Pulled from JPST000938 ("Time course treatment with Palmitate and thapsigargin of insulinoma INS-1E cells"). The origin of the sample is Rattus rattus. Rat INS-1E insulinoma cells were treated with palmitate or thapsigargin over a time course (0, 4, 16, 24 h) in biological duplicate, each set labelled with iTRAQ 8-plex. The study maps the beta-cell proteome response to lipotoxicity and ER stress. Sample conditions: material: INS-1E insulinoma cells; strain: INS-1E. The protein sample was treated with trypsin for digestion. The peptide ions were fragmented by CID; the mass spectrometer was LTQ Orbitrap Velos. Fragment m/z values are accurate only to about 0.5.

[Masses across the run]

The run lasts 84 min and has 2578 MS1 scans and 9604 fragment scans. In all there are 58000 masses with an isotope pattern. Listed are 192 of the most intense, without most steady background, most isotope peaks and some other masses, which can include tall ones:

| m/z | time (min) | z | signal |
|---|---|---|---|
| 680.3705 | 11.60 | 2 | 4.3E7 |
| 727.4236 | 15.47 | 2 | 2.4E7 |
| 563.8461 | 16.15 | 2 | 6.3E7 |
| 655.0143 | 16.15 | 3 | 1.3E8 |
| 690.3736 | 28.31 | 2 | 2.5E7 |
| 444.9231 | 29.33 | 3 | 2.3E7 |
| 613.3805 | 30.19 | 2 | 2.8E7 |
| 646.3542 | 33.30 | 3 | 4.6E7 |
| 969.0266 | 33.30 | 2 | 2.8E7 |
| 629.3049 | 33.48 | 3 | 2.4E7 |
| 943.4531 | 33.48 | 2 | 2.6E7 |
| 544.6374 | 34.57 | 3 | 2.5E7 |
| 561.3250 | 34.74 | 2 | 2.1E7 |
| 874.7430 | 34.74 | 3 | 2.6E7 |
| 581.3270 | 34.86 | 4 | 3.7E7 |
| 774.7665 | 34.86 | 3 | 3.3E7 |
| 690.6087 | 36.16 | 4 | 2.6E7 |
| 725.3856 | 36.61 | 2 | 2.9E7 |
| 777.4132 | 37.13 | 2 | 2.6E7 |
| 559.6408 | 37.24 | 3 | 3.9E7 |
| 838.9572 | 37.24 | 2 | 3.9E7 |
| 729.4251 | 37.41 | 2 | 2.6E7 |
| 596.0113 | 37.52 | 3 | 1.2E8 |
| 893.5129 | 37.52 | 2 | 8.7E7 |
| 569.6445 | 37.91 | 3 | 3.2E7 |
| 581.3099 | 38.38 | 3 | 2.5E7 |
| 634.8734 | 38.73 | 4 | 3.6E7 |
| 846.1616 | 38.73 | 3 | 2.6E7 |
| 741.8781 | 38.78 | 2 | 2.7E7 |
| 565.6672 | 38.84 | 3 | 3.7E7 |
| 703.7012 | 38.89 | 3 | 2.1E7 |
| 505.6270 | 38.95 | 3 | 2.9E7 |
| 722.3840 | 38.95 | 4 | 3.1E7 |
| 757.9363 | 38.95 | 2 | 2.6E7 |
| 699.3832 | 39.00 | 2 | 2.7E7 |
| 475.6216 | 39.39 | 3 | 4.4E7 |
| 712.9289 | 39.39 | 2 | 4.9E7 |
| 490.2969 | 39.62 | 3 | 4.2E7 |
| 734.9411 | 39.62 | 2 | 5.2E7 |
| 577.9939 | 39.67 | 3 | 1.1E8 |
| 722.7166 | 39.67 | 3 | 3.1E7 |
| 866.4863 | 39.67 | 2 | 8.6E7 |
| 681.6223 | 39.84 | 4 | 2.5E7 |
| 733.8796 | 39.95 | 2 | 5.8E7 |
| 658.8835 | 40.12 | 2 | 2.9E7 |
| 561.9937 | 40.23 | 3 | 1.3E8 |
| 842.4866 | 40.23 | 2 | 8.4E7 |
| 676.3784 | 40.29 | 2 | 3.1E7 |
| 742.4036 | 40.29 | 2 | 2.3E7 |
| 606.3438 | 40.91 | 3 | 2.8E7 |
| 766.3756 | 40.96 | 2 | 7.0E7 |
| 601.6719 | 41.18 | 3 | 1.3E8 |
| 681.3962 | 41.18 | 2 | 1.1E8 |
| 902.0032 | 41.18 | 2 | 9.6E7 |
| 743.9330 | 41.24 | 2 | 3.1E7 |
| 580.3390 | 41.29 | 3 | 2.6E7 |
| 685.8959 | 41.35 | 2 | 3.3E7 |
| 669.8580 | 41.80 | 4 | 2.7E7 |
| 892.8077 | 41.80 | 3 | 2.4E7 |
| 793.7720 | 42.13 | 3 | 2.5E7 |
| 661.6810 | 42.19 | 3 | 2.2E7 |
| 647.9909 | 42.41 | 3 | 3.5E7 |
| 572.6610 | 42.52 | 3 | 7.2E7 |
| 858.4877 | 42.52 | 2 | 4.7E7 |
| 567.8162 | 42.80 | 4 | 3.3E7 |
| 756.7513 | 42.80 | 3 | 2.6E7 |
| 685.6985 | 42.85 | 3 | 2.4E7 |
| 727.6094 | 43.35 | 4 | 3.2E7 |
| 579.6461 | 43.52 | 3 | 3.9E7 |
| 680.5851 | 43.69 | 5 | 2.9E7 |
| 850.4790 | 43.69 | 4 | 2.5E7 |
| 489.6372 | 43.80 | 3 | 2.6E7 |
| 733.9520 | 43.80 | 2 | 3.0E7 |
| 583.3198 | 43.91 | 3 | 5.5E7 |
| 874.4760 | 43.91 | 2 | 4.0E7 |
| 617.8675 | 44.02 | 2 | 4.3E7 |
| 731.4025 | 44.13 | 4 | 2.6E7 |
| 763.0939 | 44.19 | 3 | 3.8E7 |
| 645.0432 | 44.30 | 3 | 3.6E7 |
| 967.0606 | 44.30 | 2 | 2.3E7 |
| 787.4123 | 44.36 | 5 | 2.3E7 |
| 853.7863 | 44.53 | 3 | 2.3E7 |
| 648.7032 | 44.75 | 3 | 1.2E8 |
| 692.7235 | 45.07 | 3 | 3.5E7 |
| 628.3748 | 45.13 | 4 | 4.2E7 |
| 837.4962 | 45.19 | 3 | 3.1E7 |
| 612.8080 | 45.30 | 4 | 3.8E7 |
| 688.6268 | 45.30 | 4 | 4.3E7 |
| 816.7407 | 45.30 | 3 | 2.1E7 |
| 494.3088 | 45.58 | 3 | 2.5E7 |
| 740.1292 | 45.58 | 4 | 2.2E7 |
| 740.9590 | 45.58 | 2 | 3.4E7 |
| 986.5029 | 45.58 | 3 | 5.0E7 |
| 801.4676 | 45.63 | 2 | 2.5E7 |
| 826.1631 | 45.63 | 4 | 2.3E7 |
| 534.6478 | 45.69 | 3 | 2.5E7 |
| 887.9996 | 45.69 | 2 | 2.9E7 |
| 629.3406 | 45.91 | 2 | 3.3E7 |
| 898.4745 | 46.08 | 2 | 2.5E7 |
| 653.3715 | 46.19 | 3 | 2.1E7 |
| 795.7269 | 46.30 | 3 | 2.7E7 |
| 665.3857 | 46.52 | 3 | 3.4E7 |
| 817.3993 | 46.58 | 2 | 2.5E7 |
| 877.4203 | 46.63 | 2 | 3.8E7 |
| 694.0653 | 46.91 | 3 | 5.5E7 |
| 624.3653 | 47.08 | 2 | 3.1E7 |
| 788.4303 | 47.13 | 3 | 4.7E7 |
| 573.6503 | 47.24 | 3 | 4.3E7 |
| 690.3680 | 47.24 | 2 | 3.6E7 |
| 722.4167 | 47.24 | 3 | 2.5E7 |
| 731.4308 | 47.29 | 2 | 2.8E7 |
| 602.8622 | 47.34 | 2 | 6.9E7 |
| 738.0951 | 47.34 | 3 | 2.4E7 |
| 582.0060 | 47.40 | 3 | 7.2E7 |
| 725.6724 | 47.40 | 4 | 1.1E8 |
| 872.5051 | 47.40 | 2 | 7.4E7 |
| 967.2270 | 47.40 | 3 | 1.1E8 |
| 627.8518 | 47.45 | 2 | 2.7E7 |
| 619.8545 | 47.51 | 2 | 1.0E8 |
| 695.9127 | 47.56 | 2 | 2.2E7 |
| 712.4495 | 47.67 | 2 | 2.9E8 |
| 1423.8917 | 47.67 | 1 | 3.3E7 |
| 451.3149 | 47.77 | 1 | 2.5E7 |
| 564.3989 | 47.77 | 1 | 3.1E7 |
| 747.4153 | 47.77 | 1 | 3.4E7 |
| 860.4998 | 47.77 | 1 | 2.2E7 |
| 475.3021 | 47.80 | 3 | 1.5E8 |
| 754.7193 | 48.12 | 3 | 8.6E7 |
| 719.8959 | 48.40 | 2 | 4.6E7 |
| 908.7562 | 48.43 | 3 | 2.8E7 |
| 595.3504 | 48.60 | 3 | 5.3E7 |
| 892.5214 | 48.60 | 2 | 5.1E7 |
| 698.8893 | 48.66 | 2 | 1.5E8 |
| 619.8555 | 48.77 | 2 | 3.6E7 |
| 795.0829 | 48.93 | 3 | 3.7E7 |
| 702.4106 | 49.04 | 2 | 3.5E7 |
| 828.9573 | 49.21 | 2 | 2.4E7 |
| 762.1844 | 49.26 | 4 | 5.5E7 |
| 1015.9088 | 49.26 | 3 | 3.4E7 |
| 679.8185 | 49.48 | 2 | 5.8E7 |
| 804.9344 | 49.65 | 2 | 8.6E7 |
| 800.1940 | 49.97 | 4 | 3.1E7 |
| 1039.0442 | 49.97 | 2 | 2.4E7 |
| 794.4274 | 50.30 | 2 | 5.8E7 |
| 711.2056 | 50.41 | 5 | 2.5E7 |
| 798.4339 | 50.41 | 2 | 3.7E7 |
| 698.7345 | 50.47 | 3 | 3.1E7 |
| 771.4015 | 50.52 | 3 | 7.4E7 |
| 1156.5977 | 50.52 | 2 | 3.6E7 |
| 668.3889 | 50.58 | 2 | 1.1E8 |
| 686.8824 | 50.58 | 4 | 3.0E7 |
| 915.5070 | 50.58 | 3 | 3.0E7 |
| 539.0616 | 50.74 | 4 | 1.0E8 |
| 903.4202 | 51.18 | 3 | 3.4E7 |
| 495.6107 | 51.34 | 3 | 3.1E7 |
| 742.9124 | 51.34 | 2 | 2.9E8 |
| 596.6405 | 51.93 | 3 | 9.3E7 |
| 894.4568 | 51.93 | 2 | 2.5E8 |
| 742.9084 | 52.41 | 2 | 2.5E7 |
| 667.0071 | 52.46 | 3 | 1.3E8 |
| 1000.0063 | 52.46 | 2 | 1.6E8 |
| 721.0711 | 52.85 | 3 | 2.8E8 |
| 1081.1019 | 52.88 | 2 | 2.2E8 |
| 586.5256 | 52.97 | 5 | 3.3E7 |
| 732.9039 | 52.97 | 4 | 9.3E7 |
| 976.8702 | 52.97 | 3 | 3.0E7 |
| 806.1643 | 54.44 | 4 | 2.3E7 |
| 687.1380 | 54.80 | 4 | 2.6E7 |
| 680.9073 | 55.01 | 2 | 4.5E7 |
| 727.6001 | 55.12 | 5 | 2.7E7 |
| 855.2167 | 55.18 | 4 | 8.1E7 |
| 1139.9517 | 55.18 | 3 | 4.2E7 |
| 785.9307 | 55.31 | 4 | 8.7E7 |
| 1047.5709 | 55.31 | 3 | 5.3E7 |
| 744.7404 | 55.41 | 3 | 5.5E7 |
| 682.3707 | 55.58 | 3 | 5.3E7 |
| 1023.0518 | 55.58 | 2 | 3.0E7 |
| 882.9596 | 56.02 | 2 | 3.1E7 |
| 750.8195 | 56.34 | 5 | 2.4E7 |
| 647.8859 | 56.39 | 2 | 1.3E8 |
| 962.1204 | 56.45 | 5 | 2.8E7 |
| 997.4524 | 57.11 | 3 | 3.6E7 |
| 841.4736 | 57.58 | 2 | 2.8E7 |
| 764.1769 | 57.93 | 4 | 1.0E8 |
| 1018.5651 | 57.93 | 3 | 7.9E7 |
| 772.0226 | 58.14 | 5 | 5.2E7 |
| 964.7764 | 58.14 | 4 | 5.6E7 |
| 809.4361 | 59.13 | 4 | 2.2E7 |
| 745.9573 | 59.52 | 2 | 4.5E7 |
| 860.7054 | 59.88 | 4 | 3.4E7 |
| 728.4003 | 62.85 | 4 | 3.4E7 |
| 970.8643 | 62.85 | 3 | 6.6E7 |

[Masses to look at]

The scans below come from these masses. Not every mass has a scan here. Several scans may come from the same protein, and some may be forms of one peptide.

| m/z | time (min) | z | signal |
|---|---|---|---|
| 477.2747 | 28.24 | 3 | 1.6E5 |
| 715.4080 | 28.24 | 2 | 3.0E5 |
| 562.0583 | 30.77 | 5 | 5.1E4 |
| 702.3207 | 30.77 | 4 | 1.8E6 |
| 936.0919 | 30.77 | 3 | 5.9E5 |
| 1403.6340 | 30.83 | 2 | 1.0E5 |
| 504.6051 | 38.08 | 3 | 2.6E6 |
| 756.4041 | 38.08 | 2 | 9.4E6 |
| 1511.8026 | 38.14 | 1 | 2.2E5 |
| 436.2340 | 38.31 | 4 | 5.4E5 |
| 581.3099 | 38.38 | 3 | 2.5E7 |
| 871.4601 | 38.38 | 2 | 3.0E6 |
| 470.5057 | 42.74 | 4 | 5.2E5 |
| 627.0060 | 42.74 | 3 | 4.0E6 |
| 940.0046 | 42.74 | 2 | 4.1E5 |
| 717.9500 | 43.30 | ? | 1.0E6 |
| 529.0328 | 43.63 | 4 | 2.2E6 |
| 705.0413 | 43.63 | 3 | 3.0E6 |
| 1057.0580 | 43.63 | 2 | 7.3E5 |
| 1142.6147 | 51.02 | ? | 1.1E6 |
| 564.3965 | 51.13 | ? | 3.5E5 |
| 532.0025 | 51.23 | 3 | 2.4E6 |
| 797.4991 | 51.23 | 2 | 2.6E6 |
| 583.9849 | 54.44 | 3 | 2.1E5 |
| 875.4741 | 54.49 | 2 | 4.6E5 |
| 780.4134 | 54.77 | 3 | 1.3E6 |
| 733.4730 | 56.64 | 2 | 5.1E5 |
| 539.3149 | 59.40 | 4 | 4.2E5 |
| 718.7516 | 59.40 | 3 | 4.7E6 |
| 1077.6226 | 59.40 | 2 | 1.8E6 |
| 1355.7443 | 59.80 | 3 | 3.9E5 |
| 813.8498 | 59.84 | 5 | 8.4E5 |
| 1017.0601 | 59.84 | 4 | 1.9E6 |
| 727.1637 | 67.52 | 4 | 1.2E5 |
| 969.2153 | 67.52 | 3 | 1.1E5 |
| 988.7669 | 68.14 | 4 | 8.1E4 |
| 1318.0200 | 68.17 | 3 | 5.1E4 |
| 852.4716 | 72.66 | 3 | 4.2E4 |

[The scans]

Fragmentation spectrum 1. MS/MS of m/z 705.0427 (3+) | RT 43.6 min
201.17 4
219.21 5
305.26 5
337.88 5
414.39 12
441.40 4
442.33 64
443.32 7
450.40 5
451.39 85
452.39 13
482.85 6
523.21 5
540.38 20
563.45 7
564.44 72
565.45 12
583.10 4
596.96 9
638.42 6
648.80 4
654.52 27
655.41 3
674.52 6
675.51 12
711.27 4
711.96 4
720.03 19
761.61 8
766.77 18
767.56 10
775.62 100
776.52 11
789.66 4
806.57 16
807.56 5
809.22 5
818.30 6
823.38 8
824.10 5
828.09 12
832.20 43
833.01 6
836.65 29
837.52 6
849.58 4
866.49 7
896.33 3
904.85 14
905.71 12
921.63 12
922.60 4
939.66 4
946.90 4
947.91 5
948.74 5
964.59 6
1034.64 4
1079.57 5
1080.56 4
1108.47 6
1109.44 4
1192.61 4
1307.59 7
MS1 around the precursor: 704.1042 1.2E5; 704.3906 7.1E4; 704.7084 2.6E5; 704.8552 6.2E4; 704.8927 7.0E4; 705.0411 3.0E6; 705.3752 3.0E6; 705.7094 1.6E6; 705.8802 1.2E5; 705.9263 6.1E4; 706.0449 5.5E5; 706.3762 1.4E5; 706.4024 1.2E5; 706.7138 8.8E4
Putative peptide: [iTRAQ8plex]-HPYFDDLDNQIK[iTRAQ8plex]
Certainty: confident, 99%
Lower-ranked matches: n/a
Source protein: Cyclin-dependent kinase 1 (Cdk1, P39951, Rattus norvegicus)
Fragment annotation:
414.39	a1
442.33	b1
443.32	b1 M+1
451.39	y1
452.39	y1 M+1
482.85	b5^2
540.38	b6^2
564.44	y2
565.45	y2 M+1
596.96	b7^2
654.52	b8^2
675.51	y3-NH3
766.77	b10-H2O^2 or b10-NH3^2
775.62	b10^2
806.57	y4
807.56	y4 M+1
832.20	b11^2
836.65	y11^2
849.58	b4
921.63	y5
922.60	y5 M+1
964.59	b5
1034.64	y6
1079.57	b6
1080.56	b6 M+1
1192.61	b7
1307.59	b8

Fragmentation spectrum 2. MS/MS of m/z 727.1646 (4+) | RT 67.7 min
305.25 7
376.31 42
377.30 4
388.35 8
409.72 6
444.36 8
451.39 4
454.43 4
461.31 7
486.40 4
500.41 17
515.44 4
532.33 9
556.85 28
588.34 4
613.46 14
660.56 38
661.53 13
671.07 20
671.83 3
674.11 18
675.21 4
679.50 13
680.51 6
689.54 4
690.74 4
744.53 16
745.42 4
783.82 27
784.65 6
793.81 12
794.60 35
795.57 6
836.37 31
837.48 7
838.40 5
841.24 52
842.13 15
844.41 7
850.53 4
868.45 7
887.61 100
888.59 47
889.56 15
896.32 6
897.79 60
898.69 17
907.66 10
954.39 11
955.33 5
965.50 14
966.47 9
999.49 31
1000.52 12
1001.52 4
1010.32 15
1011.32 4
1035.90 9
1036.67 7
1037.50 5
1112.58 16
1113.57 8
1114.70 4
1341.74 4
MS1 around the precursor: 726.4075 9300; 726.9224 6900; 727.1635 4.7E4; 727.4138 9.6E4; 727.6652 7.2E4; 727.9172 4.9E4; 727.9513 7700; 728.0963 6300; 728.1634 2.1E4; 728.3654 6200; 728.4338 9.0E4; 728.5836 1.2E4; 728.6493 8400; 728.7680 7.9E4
Putative peptide: [iTRAQ8plex]-APDTM[Oxidation]YLLDFVK[iTRAQ8plex]PEFLLLR
Certainty: confident, 99%
Lower-ranked matches: n/a
Source protein: Anaphase-promoting complex subunit 1 (Anapc1, A6HQ36, Rattus norvegicus)
Fragment annotation:
376.31	b1
377.30	b1 M+1
444.36	y7^2
500.41	b6^2
556.85	b7^2
588.34	b3
613.46	b8^2
660.56	y8^2
671.07	b9^2
689.54	b4
744.53	b10^2
783.82	y10^2
793.81	b11^2
836.37	b5
837.48	b5 M+1
841.24	y11^2
887.61	y7
888.59	y7 M+1
897.79	y12^2
954.39	y13^2
999.49	b6
1000.52	b6 M+1
1010.32	b12^2
1035.90	y14^2
1112.58	b7
1113.57	b7 M+1

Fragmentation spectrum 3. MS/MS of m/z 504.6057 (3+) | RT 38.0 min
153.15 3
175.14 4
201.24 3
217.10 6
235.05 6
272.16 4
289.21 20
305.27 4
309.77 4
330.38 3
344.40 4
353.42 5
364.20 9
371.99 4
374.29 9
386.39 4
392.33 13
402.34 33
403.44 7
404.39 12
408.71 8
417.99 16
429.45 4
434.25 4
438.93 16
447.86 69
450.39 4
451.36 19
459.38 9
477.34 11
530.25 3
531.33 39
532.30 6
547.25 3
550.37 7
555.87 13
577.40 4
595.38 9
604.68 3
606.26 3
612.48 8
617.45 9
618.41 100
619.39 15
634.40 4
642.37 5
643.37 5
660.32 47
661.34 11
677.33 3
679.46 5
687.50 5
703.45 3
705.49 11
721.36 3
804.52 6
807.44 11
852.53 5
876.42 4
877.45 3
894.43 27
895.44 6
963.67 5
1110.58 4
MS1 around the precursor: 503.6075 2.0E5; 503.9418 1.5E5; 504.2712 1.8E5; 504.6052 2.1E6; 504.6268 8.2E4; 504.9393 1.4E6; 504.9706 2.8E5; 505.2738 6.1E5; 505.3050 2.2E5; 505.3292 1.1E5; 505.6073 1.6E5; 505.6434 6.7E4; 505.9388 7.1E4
Putative peptide: [iTRAQ8plex]-SLISM[Oxidation]EEINR
Certainty: confident, 99%
Lower-ranked matches: n/a
Source protein: Translin-associated protein X (Tsnax, Q9JHB5, Rattus norvegicus)
Fragment annotation:
175.14	y1
272.16	y2-NH3
289.21	y2
364.20	a1
392.33	b1
402.34	y3
403.44	y3 M+1
404.39	y6^2
417.99	b5-H2O^2
438.93	y7-H2O^2
447.86	y7^2
477.34	a2
531.33	y4
532.30	y4 M+1
555.87	b7^2
612.48	b8^2
618.41	b3
619.39	b3 M+1
642.37	y5-H2O
643.37	y5-NH3
660.32	y5
661.34	y5 M+1
687.50	b4-H2O
705.49	b4
807.44	y6
852.53	b5
876.42	y7-H2O
894.43	y7
895.44	y7 M+1
1110.58	b7

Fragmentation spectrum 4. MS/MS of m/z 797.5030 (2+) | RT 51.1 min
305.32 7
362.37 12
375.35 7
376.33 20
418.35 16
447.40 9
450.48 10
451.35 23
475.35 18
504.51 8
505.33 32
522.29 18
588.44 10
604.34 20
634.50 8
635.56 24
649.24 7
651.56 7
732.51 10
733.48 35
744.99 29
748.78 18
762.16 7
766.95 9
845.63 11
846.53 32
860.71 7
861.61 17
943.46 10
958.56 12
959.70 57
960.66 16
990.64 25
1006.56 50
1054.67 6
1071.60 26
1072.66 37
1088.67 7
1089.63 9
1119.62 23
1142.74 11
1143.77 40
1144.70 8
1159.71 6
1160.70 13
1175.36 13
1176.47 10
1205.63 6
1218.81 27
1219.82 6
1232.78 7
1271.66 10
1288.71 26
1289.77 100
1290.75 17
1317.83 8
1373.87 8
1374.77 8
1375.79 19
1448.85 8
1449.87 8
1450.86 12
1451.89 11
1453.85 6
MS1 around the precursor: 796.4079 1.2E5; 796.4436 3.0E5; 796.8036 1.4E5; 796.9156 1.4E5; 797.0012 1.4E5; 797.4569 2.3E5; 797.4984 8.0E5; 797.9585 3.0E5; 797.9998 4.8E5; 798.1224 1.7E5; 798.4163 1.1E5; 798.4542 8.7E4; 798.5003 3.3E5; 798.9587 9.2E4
Putative peptide: [iTRAQ8plex]-AEVELILAK[iTRAQ8plex]
Certainty: confident, 99%
Lower-ranked matches: n/a
Source protein: E3 ubiquitin/ISG15 ligase TRIM25 (Trim25, Q6P7B3, Rattus norvegicus)
Fragment annotation:
376.33	b1
451.35	y1
504.51	y2-H2O
505.33	b2
522.29	y2
604.34	b3
635.56	y3
733.48	b4
846.53	b5
861.61	y5
959.70	b6
960.66	b6 M+1
990.64	y6
1054.67	b7-H2O
1072.66	b7
1089.63	y7
1143.77	b8
1144.70	b8 M+1
1218.81	y8
1219.82	y8 M+1

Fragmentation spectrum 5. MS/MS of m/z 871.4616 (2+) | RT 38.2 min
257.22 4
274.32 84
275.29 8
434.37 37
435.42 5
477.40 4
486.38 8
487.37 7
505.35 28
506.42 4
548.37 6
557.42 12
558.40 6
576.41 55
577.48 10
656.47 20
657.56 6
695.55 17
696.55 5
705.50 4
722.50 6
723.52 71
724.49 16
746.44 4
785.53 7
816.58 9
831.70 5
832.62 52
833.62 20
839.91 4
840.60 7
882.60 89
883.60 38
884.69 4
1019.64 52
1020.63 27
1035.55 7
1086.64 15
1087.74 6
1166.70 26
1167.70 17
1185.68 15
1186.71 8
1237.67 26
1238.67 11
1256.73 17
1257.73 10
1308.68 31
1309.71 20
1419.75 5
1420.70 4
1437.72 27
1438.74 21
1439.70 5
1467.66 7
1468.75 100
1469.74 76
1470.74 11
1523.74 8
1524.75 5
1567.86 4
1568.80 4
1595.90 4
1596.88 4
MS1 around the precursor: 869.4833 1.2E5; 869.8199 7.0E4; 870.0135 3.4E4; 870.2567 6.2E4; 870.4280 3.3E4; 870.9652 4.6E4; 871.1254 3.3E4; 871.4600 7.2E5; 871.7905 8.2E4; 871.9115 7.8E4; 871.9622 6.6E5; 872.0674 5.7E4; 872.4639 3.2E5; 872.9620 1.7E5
Putative peptide: [iTRAQ8plex]-EAAFHPEVAPDVR
Certainty: confident, 99%
Lower-ranked matches: n/a
Source protein: Talin 1 (Tln1, G3V852, Rattus norvegicus)
Fragment annotation:
257.22	y2-NH3
274.32	y2
434.37	b1
435.42	b1 M+1
477.40	a2
486.38	y4
505.35	b2
506.42	b2 M+1
548.37	a3
557.42	y5
576.41	b3
577.48	b3 M+1
656.47	y6
657.56	y6 M+1
695.55	a4
705.50	b4-H2O
723.52	b4
724.49	b4 M+1
785.53	y7
832.62	a5
882.60	y8
883.60	y8 M+1
1019.64	y9
1020.63	y9 M+1
1086.64	b7
1087.74	b7 M+1
1166.70	y10
1185.68	b8
1186.71	b8 M+1
1237.67	y11
1238.67	y11 M+1
1256.73	b9
1257.73	b9 M+1
1308.68	y12
1309.71	y12 M+1
1468.75	b11
1469.74	b11 M+1
1567.86	b12
1568.80	b12 M+1

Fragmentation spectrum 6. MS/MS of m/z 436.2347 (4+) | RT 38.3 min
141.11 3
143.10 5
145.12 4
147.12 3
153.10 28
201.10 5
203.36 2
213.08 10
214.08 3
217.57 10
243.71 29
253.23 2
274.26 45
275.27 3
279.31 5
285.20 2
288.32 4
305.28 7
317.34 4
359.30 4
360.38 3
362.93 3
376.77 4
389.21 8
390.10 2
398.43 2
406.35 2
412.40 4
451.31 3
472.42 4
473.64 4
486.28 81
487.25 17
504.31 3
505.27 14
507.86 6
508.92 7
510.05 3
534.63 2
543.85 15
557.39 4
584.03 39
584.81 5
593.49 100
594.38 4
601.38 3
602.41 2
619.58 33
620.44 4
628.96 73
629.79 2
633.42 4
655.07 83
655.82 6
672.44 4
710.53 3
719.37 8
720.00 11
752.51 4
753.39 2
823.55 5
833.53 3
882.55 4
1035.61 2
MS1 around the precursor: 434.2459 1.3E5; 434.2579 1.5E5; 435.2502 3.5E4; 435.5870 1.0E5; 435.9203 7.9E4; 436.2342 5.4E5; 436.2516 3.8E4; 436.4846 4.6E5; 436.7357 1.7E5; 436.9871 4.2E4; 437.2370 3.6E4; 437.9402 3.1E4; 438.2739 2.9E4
Same neutral mass as scan 5, in a different charge state and at about the same time. The peaks in common include that scan's b2, y2, y4, y5 and y8.
Putative peptide: [iTRAQ8plex]-EAAFHPEVAPDVR
Certainty: confident, 99%
Lower-ranked matches: n/a
Source protein: Talin 1 (Tln1, G3V852, Rattus norvegicus)
Fragment annotation:
217.57	b1^2
243.71	y4^2
274.26	y2
389.21	y3
390.10	y3 M+1
406.35	a1
486.28	y4
505.27	b2
543.85	b7^2
557.39	y5
584.03	y10^2
593.49	b8^2
619.58	y11^2
628.96	b9^2
655.07	y12^2
882.55	y8

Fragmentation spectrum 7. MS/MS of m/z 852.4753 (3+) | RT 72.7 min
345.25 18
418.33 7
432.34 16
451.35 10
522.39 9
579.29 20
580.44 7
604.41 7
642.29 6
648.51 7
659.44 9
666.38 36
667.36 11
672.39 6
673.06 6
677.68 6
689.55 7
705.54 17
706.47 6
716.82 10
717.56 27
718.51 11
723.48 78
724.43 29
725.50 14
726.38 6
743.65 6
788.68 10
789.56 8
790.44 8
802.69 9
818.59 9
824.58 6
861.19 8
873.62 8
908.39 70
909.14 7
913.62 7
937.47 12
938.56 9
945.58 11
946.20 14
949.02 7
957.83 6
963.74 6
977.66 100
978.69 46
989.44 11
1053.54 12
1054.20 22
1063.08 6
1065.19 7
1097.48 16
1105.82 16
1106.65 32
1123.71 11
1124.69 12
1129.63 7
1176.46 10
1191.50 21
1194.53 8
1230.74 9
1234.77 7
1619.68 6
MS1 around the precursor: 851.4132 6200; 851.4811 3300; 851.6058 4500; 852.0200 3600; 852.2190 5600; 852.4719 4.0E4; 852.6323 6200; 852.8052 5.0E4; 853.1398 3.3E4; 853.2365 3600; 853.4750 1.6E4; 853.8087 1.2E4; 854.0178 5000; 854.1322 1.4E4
Putative peptide: [iTRAQ8plex]-LGELLFPSSLAGETLGSFSGLR
Certainty: probable, 90%
Lower-ranked matches: n/a
Source protein: Nucleoporin 214 (Nup214, D4ACK1, Rattus norvegicus)
Fragment annotation:
345.25	y3
418.33	b1
432.34	y4
579.29	y5
580.44	y5 M+1
604.41	b3
648.51	y6-H2O
666.38	y6
667.36	y6 M+1
716.82	b11^2
717.56	b4
718.51	b4 M+1
723.48	y7
724.43	y7 M+1
818.59	y8-H2O
908.39	b15-H2O^2
937.47	y9
938.56	y9 M+1
945.58	b16^2
977.66	b6
978.69	b6 M+1
989.44	b17^2
1053.54	b18-H2O^2
1123.71	y11
1191.50	b21^2
1194.53	y12
1230.74	b9-H2O

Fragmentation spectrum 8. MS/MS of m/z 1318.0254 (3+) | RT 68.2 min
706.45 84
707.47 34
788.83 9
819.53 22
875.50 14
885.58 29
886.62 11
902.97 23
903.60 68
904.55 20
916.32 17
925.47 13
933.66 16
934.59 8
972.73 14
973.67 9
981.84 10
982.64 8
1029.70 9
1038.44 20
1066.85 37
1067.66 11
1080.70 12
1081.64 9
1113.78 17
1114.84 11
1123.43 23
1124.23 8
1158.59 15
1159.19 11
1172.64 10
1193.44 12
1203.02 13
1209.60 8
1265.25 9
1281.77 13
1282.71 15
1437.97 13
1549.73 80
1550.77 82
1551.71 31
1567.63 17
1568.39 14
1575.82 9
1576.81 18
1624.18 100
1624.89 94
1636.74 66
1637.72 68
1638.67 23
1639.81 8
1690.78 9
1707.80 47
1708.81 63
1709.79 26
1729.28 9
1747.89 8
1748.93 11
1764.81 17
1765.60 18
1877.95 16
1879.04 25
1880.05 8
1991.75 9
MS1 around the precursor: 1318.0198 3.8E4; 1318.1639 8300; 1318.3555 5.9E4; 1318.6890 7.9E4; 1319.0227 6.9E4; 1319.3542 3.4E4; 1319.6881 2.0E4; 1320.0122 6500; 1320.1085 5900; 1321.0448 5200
Putative peptide: [iTRAQ8plex]-NHFSIPISVFEGDTLLGIASPENEFNIPLASYR
Certainty: probable, 90%
Lower-ranked matches: n/a
Source protein: Vacuolar protein sorting 13 homolog A (Vps13a, A0A8I5ZVN0, Rattus norvegicus)
Fragment annotation:
706.45	y6
707.47	y6 M+1
788.83	b11^2
819.53	y7
885.58	b5-H2O
886.62	b5-H2O M+1
903.60	b5
904.55	b5 M+1
933.66	y8
934.59	y8 M+1
981.84	b15^2
1038.44	b16^2
1066.85	b17^2
1080.70	y9
1081.64	y9 M+1
1113.78	b7
1114.84	b7 M+1
1123.43	b18^2
1158.59	b19^2
1209.60	y10
1281.77	b9-H2O
1282.71	b9-NH3
1549.73	y13
1550.77	y13 M+1
1567.63	b26^2
1575.82	b11
1624.18	b27^2
1636.74	y14
1637.72	y14 M+1
1707.80	y15
1729.28	b29^2
1747.89	b13
1764.81	b30^2
1877.95	y17

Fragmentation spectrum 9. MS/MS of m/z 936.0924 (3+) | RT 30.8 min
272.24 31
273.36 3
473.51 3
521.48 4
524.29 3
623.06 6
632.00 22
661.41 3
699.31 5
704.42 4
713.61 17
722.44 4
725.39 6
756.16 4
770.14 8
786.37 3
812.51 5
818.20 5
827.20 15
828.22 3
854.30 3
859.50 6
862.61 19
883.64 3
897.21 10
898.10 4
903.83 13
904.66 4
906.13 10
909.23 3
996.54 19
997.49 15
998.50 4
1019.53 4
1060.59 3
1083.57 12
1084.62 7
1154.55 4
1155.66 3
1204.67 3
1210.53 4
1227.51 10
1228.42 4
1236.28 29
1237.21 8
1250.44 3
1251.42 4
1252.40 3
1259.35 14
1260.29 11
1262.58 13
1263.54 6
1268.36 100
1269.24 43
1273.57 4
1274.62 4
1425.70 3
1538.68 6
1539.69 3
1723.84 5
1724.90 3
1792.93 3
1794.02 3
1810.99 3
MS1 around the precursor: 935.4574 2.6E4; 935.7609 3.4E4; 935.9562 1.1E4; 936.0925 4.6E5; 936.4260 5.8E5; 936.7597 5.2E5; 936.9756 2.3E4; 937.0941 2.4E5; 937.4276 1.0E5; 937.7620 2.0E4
Putative peptide: [iTRAQ8plex]-SENSHSNSDYINASPIM[Oxidation]DHDPR
Certainty: confident, 99%
Lower-ranked matches: n/a
Source protein: Receptor-type tyrosine-protein phosphatase N2 (Ptprn2, Q63475, Rattus norvegicus)
Fragment annotation:
272.24	y2
521.48	b2
524.29	y4
632.00	b9^2
704.42	b4-H2O
713.61	b10^2
722.44	b4
770.14	b11^2
786.37	y6
827.20	b12^2
859.50	b5
862.61	b13^2
897.21	b14-H2O^2
906.13	b14^2
996.54	y8
997.49	y8 M+1
1060.59	b7
1083.57	y9
1154.55	y10
1155.66	y10 M+1
1210.53	b19^2
1259.35	b20-H2O^2
1262.58	b9
1263.54	b9 M+1
1268.36	b20^2
1425.70	b10
1538.68	b11
1539.69	b11 M+1
1723.84	b13
1724.90	b13 M+1
1792.93	b14-H2O
1794.02	b14-H2O M+1
1810.99	b14

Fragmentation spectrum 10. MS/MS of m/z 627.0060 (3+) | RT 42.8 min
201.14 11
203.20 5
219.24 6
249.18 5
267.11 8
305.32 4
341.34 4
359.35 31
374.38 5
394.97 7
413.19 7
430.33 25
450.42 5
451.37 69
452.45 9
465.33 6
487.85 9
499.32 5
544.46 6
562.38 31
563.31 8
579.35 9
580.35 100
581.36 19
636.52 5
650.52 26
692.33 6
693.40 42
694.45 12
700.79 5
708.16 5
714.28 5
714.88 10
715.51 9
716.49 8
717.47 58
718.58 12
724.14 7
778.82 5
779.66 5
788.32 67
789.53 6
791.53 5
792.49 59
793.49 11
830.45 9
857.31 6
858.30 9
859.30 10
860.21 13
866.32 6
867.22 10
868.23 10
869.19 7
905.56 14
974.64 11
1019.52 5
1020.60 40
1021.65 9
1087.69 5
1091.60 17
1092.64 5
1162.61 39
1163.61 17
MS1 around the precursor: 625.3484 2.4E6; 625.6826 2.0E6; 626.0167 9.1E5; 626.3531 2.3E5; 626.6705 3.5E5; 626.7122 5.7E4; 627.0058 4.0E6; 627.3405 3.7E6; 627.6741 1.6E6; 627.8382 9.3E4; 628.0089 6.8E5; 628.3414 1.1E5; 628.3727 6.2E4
Putative peptide: [iTRAQ8plex]-C[Carbamidomethyl]DLVLDAAHEK[iTRAQ8plex]
Certainty: probable, 90%
Lower-ranked matches: n/a
Source protein: Ataxin 2 (Atxn2, A0A8I5ZRB2, Rattus norvegicus)
Fragment annotation:
359.35	y3^2
394.97	y4^2
430.33	y5^2
451.37	y1
452.45	y1 M+1
465.33	b1
487.85	y6^2
544.46	y7^2
562.38	y2-H2O or b2-H2O
580.35	b2 or y2
650.52	b9^2 or y9^2
693.40	b3
694.45	b3 M+1
708.16	y10^2
714.88	b10^2
717.47	y3
718.58	y3 M+1
788.32	y4
792.49	b4
793.49	b4 M+1
905.56	b5
974.64	y6
1020.60	b6
1021.65	b6 M+1
1087.69	y7
1091.60	b7
1092.64	b7 M+1
1162.61	b8
1163.61	b8 M+1

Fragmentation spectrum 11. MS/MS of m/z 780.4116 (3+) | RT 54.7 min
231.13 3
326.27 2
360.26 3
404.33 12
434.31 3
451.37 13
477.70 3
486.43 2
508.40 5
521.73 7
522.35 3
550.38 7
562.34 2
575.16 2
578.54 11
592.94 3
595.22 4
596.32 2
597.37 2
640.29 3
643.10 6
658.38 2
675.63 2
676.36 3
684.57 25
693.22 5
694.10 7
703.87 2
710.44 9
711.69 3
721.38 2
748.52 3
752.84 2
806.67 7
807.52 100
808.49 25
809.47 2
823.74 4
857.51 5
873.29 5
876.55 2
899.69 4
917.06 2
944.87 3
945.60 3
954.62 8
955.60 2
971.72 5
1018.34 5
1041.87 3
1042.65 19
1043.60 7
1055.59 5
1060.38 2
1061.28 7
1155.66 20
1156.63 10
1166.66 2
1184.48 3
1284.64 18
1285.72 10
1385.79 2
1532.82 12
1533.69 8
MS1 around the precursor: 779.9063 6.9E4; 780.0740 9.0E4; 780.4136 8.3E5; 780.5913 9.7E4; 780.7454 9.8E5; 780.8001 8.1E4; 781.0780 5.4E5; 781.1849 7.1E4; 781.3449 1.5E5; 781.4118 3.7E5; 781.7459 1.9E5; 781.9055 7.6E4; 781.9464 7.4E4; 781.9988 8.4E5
Putative peptide: [iTRAQ8plex]-EYLFNAIETM[Oxidation]PC[Carbamidomethyl]VK[iTRAQ8plex]
Certainty: confident, 99%
Lower-ranked matches: n/a
Source protein: Ribonucleoside-diphosphate reductase subunit M2 (Rrm2, Q4KLN6, Rattus norvegicus)
Fragment annotation:
404.33	y4^2
451.37	y1
550.38	y2
578.54	b7^2
592.94	y7^2
597.37	b2
643.10	b8^2
684.57	b9-H2O^2
710.44	y3 or b3
807.52	y4
808.49	y4 M+1
857.51	b4
954.62	y5
955.60	y5 M+1
1042.65	b6
1043.60	b6 M+1
1055.59	y6
1155.66	b7
1156.63	b7 M+1
1166.66	y7-H2O
1284.64	b8
1285.72	b8 M+1
1385.79	b9
1532.82	b10
1533.69	b10 M+1

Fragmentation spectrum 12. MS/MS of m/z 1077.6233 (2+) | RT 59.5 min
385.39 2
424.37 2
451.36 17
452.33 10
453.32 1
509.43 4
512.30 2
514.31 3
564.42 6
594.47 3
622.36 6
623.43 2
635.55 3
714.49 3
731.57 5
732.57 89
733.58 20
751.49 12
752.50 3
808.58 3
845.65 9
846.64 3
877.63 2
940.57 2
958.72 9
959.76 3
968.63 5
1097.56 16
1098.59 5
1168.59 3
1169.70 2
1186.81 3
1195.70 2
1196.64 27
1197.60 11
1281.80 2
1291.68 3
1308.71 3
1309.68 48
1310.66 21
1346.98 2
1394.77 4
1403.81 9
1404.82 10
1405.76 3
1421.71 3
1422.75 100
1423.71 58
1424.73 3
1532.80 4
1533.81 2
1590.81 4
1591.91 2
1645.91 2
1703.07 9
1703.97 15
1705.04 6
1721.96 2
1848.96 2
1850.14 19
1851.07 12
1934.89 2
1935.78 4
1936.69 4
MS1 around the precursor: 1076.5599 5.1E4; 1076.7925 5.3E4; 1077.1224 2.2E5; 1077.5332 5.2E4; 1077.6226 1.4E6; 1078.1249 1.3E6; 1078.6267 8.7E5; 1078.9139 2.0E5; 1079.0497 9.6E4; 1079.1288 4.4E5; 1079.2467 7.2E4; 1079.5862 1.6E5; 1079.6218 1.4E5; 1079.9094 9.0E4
Putative peptide: [iTRAQ8plex]-FGLEGC[Carbamidomethyl]EVLIPALK[iTRAQ8plex]
Certainty: confident, 99%
Lower-ranked matches: n/a
Source protein: 2-oxoglutarate dehydrogenase complex component E1 (Ogdh, Q5XI78, Rattus norvegicus)
Fragment annotation:
424.37	a1
451.36	y1
452.33	b1
453.32	b1 M+1
509.43	b2
564.42	y2
594.47	a3
622.36	b3
623.43	b3 M+1
635.55	y3
714.49	y4-H2O
732.57	y4
733.58	y4 M+1
751.49	b4
752.50	b4 M+1
808.58	b5
845.65	y5
846.64	y5 M+1
958.72	y6
959.76	y6 M+1
968.63	b6
1097.56	b7
1098.59	b7 M+1
1168.59	a8
1186.81	y8
1196.64	b8
1197.60	b8 M+1
1291.68	b9-H2O
1309.68	b9
1310.66	b9 M+1
1394.77	a10
1403.81	y10
1404.82	b10-H2O
1405.76	b10-H2O M+1
1422.75	b10
1423.71	b10 M+1
1532.80	y11
1533.81	y11 M+1
1590.81	b12
1591.91	b12 M+1
1703.07	y13
1703.97	b13
1705.04	b13 M+1

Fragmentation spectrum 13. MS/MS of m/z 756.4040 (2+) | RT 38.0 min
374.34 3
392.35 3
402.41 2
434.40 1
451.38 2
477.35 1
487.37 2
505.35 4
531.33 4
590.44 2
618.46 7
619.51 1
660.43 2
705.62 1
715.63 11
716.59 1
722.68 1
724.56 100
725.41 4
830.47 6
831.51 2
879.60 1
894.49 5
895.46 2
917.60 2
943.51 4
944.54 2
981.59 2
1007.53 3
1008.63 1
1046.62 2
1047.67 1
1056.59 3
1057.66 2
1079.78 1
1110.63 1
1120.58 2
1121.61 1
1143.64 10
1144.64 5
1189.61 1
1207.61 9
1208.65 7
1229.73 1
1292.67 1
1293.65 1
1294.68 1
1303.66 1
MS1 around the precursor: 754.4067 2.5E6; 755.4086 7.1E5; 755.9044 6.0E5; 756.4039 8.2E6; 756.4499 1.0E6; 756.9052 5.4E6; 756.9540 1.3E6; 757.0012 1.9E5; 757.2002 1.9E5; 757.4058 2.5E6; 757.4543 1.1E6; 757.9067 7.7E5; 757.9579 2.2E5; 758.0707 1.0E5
The same neutral mass as scan 3, in a different charge state and at about the same time. The peaks in common include scan 3's b1, b3, b7, y4 and y7.
Putative peptide: [iTRAQ8plex]-SLISM[Oxidation]EEINR
Certainty: probable, 90%
Lower-ranked matches: n/a
Source protein: Translin-associated protein X (Tsnax, Q9JHB5, Rattus norvegicus)
Fragment annotation:
392.35	b1
487.37	b2-H2O
505.35	b2
531.33	y4
618.46	b3
619.51	b3 M+1
894.49	y7
895.46	y7 M+1
981.59	b6
1007.53	y8
1008.63	y8 M+1
1110.63	b7

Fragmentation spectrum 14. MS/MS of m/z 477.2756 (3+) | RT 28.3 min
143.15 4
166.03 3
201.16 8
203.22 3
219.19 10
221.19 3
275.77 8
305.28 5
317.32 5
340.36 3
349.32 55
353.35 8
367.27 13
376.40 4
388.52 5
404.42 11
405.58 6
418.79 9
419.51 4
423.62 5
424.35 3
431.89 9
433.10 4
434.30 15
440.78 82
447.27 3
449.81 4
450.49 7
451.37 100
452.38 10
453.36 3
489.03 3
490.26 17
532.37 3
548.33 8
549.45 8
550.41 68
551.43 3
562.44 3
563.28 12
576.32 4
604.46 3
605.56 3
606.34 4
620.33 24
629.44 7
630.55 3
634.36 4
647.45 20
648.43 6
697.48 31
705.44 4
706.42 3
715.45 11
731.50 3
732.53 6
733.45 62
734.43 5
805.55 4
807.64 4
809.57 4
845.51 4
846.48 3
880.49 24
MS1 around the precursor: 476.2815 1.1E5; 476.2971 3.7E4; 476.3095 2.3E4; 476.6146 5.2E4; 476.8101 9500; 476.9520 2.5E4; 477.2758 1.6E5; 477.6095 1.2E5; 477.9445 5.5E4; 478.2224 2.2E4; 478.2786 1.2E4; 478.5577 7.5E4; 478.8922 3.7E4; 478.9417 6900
Putative peptide: [iTRAQ8plex]-EEGIM[Oxidation]VK[iTRAQ8plex]
Certainty: confident, 99%
Lower-ranked matches: n/a
Source protein: DNA ligase (Lig4, A6IWS2, Rattus norvegicus)
Fragment annotation:
275.77	y2^2
349.32	y3^2
367.27	b4^2
431.89	b5-H2O^2
434.30	b1 or y5^2
440.78	b5^2
451.37	y1
452.38	y1 M+1
490.26	b6^2
532.37	y2-H2O
550.41	y2
551.43	y2 M+1
563.28	b2
620.33	b3
697.48	y3
715.45	b4-H2O
733.45	b4
734.43	b4 M+1
880.49	b5

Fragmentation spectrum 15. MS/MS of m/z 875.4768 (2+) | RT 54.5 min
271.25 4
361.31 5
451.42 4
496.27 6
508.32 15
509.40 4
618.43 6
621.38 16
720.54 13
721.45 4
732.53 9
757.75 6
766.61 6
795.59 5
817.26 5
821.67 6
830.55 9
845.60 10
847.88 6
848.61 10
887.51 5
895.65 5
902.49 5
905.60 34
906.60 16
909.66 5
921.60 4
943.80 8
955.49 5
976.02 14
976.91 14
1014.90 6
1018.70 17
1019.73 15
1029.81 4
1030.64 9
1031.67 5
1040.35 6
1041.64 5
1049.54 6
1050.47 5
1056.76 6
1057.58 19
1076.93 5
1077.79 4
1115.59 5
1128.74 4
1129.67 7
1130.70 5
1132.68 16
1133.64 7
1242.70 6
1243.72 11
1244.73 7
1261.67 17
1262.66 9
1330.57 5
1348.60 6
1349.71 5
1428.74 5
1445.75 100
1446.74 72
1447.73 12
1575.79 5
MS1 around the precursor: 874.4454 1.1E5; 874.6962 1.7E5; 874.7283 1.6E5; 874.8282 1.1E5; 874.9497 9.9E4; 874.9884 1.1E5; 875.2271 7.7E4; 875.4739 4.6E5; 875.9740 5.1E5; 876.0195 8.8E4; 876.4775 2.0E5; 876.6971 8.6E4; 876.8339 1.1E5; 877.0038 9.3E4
Putative peptide: [iTRAQ8plex]-PSENLGQVLFGER
Certainty: confident, 99%
Lower-ranked matches: n/a
Source protein: Transmembrane 9 superfamily member 2 (Tm9sf2, Q66HG5, Rattus norvegicus)
Fragment annotation:
361.31	y3
508.32	y4
509.40	y4 M+1
618.43	b3
621.38	y5
720.54	y6
721.45	y6 M+1
732.53	b4
830.55	y7-H2O
845.60	b5
848.61	y7
887.51	y8-H2O
902.49	b6
905.60	y8
906.60	y8 M+1
1018.70	y9
1030.64	b7
1031.67	b7 M+1
1115.59	y10-NH3
1129.67	b8
1130.70	b8 M+1
1132.68	y10
1133.64	y10 M+1
1242.70	b9
1243.72	y11-H2O
1261.67	y11
1262.66	y11 M+1
1575.79	b12

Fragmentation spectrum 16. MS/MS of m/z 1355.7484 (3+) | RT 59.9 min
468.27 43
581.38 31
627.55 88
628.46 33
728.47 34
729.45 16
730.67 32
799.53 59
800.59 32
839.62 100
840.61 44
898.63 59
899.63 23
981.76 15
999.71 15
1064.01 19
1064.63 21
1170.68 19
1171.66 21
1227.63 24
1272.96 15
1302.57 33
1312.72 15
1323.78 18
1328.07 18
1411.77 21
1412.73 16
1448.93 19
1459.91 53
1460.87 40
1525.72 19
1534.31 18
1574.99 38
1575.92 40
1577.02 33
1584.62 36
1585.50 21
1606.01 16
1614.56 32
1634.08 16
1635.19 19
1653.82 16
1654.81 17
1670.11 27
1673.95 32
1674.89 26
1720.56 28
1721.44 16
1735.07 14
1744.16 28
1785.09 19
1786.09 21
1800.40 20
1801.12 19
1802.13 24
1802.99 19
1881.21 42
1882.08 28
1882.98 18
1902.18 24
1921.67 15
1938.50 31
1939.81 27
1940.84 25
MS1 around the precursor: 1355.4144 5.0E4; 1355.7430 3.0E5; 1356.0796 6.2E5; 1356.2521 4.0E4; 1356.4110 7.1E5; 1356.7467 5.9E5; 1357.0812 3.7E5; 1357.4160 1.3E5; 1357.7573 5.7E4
Putative peptide: [iTRAQ8plex]-YLFAVTGNGLANQGNNPEVQVDTSK[iTRAQ8plex]PDILILR
Certainty: confident, 99%
Lower-ranked matches: n/a
Source protein: Glypican 4 (Gpc4, Q642B0, Rattus norvegicus)
Fragment annotation:
468.27	b1
581.38	b2
627.55	y5
628.46	y5 M+1
728.47	b3
729.45	b3 M+1
730.67	y10^2
799.53	b4
800.59	b4 M+1
839.62	y7
840.61	y7 M+1
898.63	b5
899.63	b5 M+1
999.71	b6
1064.01	y16^2
1170.68	b8
1227.63	b9
1323.78	b10-NH3
1328.07	y21^2
1411.77	b11
1412.73	b11 M+1
1459.91	y10
1460.87	y10 M+1
1534.31	y26^2
1574.99	y11
1575.92	y11 M+1
1584.62	y27^2
1634.08	y28^2
1673.95	y12
1674.89	y12 M+1
1785.09	y13-NH3
1786.09	y13-NH3 M+1
1802.13	y13
1802.99	y13 M+1

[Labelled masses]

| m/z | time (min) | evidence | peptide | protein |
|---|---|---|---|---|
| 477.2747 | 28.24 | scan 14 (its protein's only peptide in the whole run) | [iTRAQ8plex]-EEGIM[Oxidation]VK[iTRAQ8plex] | Lig4 (rests on one peptide) |
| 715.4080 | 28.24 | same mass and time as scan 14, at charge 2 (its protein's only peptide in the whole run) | [iTRAQ8plex]-EEGIM[Oxidation]VK[iTRAQ8plex] | Lig4 (rests on one peptide) |
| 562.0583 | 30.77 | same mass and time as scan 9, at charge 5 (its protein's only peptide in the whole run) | [iTRAQ8plex]-SENSHSNSDYINASPIM[Oxidation]DHDPR | Ptprn2 (rests on one peptide) |
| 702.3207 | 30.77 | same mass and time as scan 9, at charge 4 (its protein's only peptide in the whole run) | [iTRAQ8plex]-SENSHSNSDYINASPIM[Oxidation]DHDPR | Ptprn2 (rests on one peptide) |
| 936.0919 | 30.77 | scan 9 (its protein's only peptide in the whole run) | [iTRAQ8plex]-SENSHSNSDYINASPIM[Oxidation]DHDPR | Ptprn2 (rests on one peptide) |
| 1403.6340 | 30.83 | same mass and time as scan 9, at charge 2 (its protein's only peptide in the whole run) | [iTRAQ8plex]-SENSHSNSDYINASPIM[Oxidation]DHDPR | Ptprn2 (rests on one peptide) |
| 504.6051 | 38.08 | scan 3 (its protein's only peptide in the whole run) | [iTRAQ8plex]-SLISM[Oxidation]EEINR | Tsnax (rests on one peptide) |
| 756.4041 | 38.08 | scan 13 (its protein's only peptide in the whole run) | [iTRAQ8plex]-SLISM[Oxidation]EEINR | Tsnax (rests on one peptide) |
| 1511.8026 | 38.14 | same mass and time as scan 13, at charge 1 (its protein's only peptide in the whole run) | [iTRAQ8plex]-SLISM[Oxidation]EEINR | Tsnax (rests on one peptide) |
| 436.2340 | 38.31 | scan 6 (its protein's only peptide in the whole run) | [iTRAQ8plex]-EAAFHPEVAPDVR | Tln1 (rests on one peptide) |
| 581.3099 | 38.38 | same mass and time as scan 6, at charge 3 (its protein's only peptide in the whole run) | [iTRAQ8plex]-EAAFHPEVAPDVR | Tln1 (rests on one peptide) |
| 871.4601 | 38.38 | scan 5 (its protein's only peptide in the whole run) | [iTRAQ8plex]-EAAFHPEVAPDVR | Tln1 (rests on one peptide) |
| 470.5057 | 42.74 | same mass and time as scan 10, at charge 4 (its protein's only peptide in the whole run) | [iTRAQ8plex]-C[Carbamidomethyl]DLVLDAAHEK[iTRAQ8plex] | Atxn2 (rests on one peptide) |
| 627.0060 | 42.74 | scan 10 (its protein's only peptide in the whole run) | [iTRAQ8plex]-C[Carbamidomethyl]DLVLDAAHEK[iTRAQ8plex] | Atxn2 (rests on one peptide) |
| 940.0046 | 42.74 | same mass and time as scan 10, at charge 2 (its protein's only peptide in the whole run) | [iTRAQ8plex]-C[Carbamidomethyl]DLVLDAAHEK[iTRAQ8plex] | Atxn2 (rests on one peptide) |
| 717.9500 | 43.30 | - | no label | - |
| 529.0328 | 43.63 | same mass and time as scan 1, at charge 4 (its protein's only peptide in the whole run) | [iTRAQ8plex]-HPYFDDLDNQIK[iTRAQ8plex] | Cdk1 (rests on one peptide) |
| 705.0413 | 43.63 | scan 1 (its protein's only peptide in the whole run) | [iTRAQ8plex]-HPYFDDLDNQIK[iTRAQ8plex] | Cdk1 (rests on one peptide) |
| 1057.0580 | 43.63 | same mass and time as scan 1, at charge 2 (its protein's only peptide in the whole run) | [iTRAQ8plex]-HPYFDDLDNQIK[iTRAQ8plex] | Cdk1 (rests on one peptide) |
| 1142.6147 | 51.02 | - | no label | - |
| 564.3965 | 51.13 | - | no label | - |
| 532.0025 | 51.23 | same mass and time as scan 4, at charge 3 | [iTRAQ8plex]-AEVELILAK[iTRAQ8plex] | Trim25 |
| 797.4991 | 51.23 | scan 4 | [iTRAQ8plex]-AEVELILAK[iTRAQ8plex] | Trim25 |
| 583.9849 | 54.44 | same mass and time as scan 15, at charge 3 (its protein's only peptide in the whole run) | [iTRAQ8plex]-PSENLGQVLFGER | Tm9sf2 (rests on one peptide) |
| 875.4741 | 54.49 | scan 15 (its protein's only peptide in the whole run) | [iTRAQ8plex]-PSENLGQVLFGER | Tm9sf2 (rests on one peptide) |
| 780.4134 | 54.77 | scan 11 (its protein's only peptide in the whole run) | [iTRAQ8plex]-EYLFNAIETM[Oxidation]PC[Carbamidomethyl]VK[iTRAQ8plex] | Rrm2 (rests on one peptide) |
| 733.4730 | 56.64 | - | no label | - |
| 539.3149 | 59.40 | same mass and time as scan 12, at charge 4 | [iTRAQ8plex]-FGLEGC[Carbamidomethyl]EVLIPALK[iTRAQ8plex] | Ogdh |
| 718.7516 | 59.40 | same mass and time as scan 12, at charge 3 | [iTRAQ8plex]-FGLEGC[Carbamidomethyl]EVLIPALK[iTRAQ8plex] | Ogdh |
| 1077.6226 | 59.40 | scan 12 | [iTRAQ8plex]-FGLEGC[Carbamidomethyl]EVLIPALK[iTRAQ8plex] | Ogdh |
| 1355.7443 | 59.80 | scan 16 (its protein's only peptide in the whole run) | [iTRAQ8plex]-YLFAVTGNGLANQGNNPEVQVDTSK[iTRAQ8plex]PDILILR | Gpc4 (rests on one peptide) |
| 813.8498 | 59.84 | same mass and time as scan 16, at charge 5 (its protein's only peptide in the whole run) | [iTRAQ8plex]-YLFAVTGNGLANQGNNPEVQVDTSK[iTRAQ8plex]PDILILR | Gpc4 (rests on one peptide) |
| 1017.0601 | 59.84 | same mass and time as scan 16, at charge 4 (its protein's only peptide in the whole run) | [iTRAQ8plex]-YLFAVTGNGLANQGNNPEVQVDTSK[iTRAQ8plex]PDILILR | Gpc4 (rests on one peptide) |
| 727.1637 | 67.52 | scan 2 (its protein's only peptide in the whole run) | [iTRAQ8plex]-APDTM[Oxidation]YLLDFVK[iTRAQ8plex]PEFLLLR | Anapc1 (rests on one peptide) |
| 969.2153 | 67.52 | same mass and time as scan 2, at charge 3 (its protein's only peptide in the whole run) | [iTRAQ8plex]-APDTM[Oxidation]YLLDFVK[iTRAQ8plex]PEFLLLR | Anapc1 (rests on one peptide) |
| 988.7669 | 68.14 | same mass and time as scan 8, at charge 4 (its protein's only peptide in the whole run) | [iTRAQ8plex]-NHFSIPISVFEGDTLLGIASPENEFNIPLASYR | Vps13a (rests on one peptide) |
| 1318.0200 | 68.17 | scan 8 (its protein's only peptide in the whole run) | [iTRAQ8plex]-NHFSIPISVFEGDTLLGIASPENEFNIPLASYR | Vps13a (rests on one peptide) |
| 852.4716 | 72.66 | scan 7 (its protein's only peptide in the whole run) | [iTRAQ8plex]-LGELLFPSSLAGETLGSFSGLR | Nup214 (rests on one peptide) |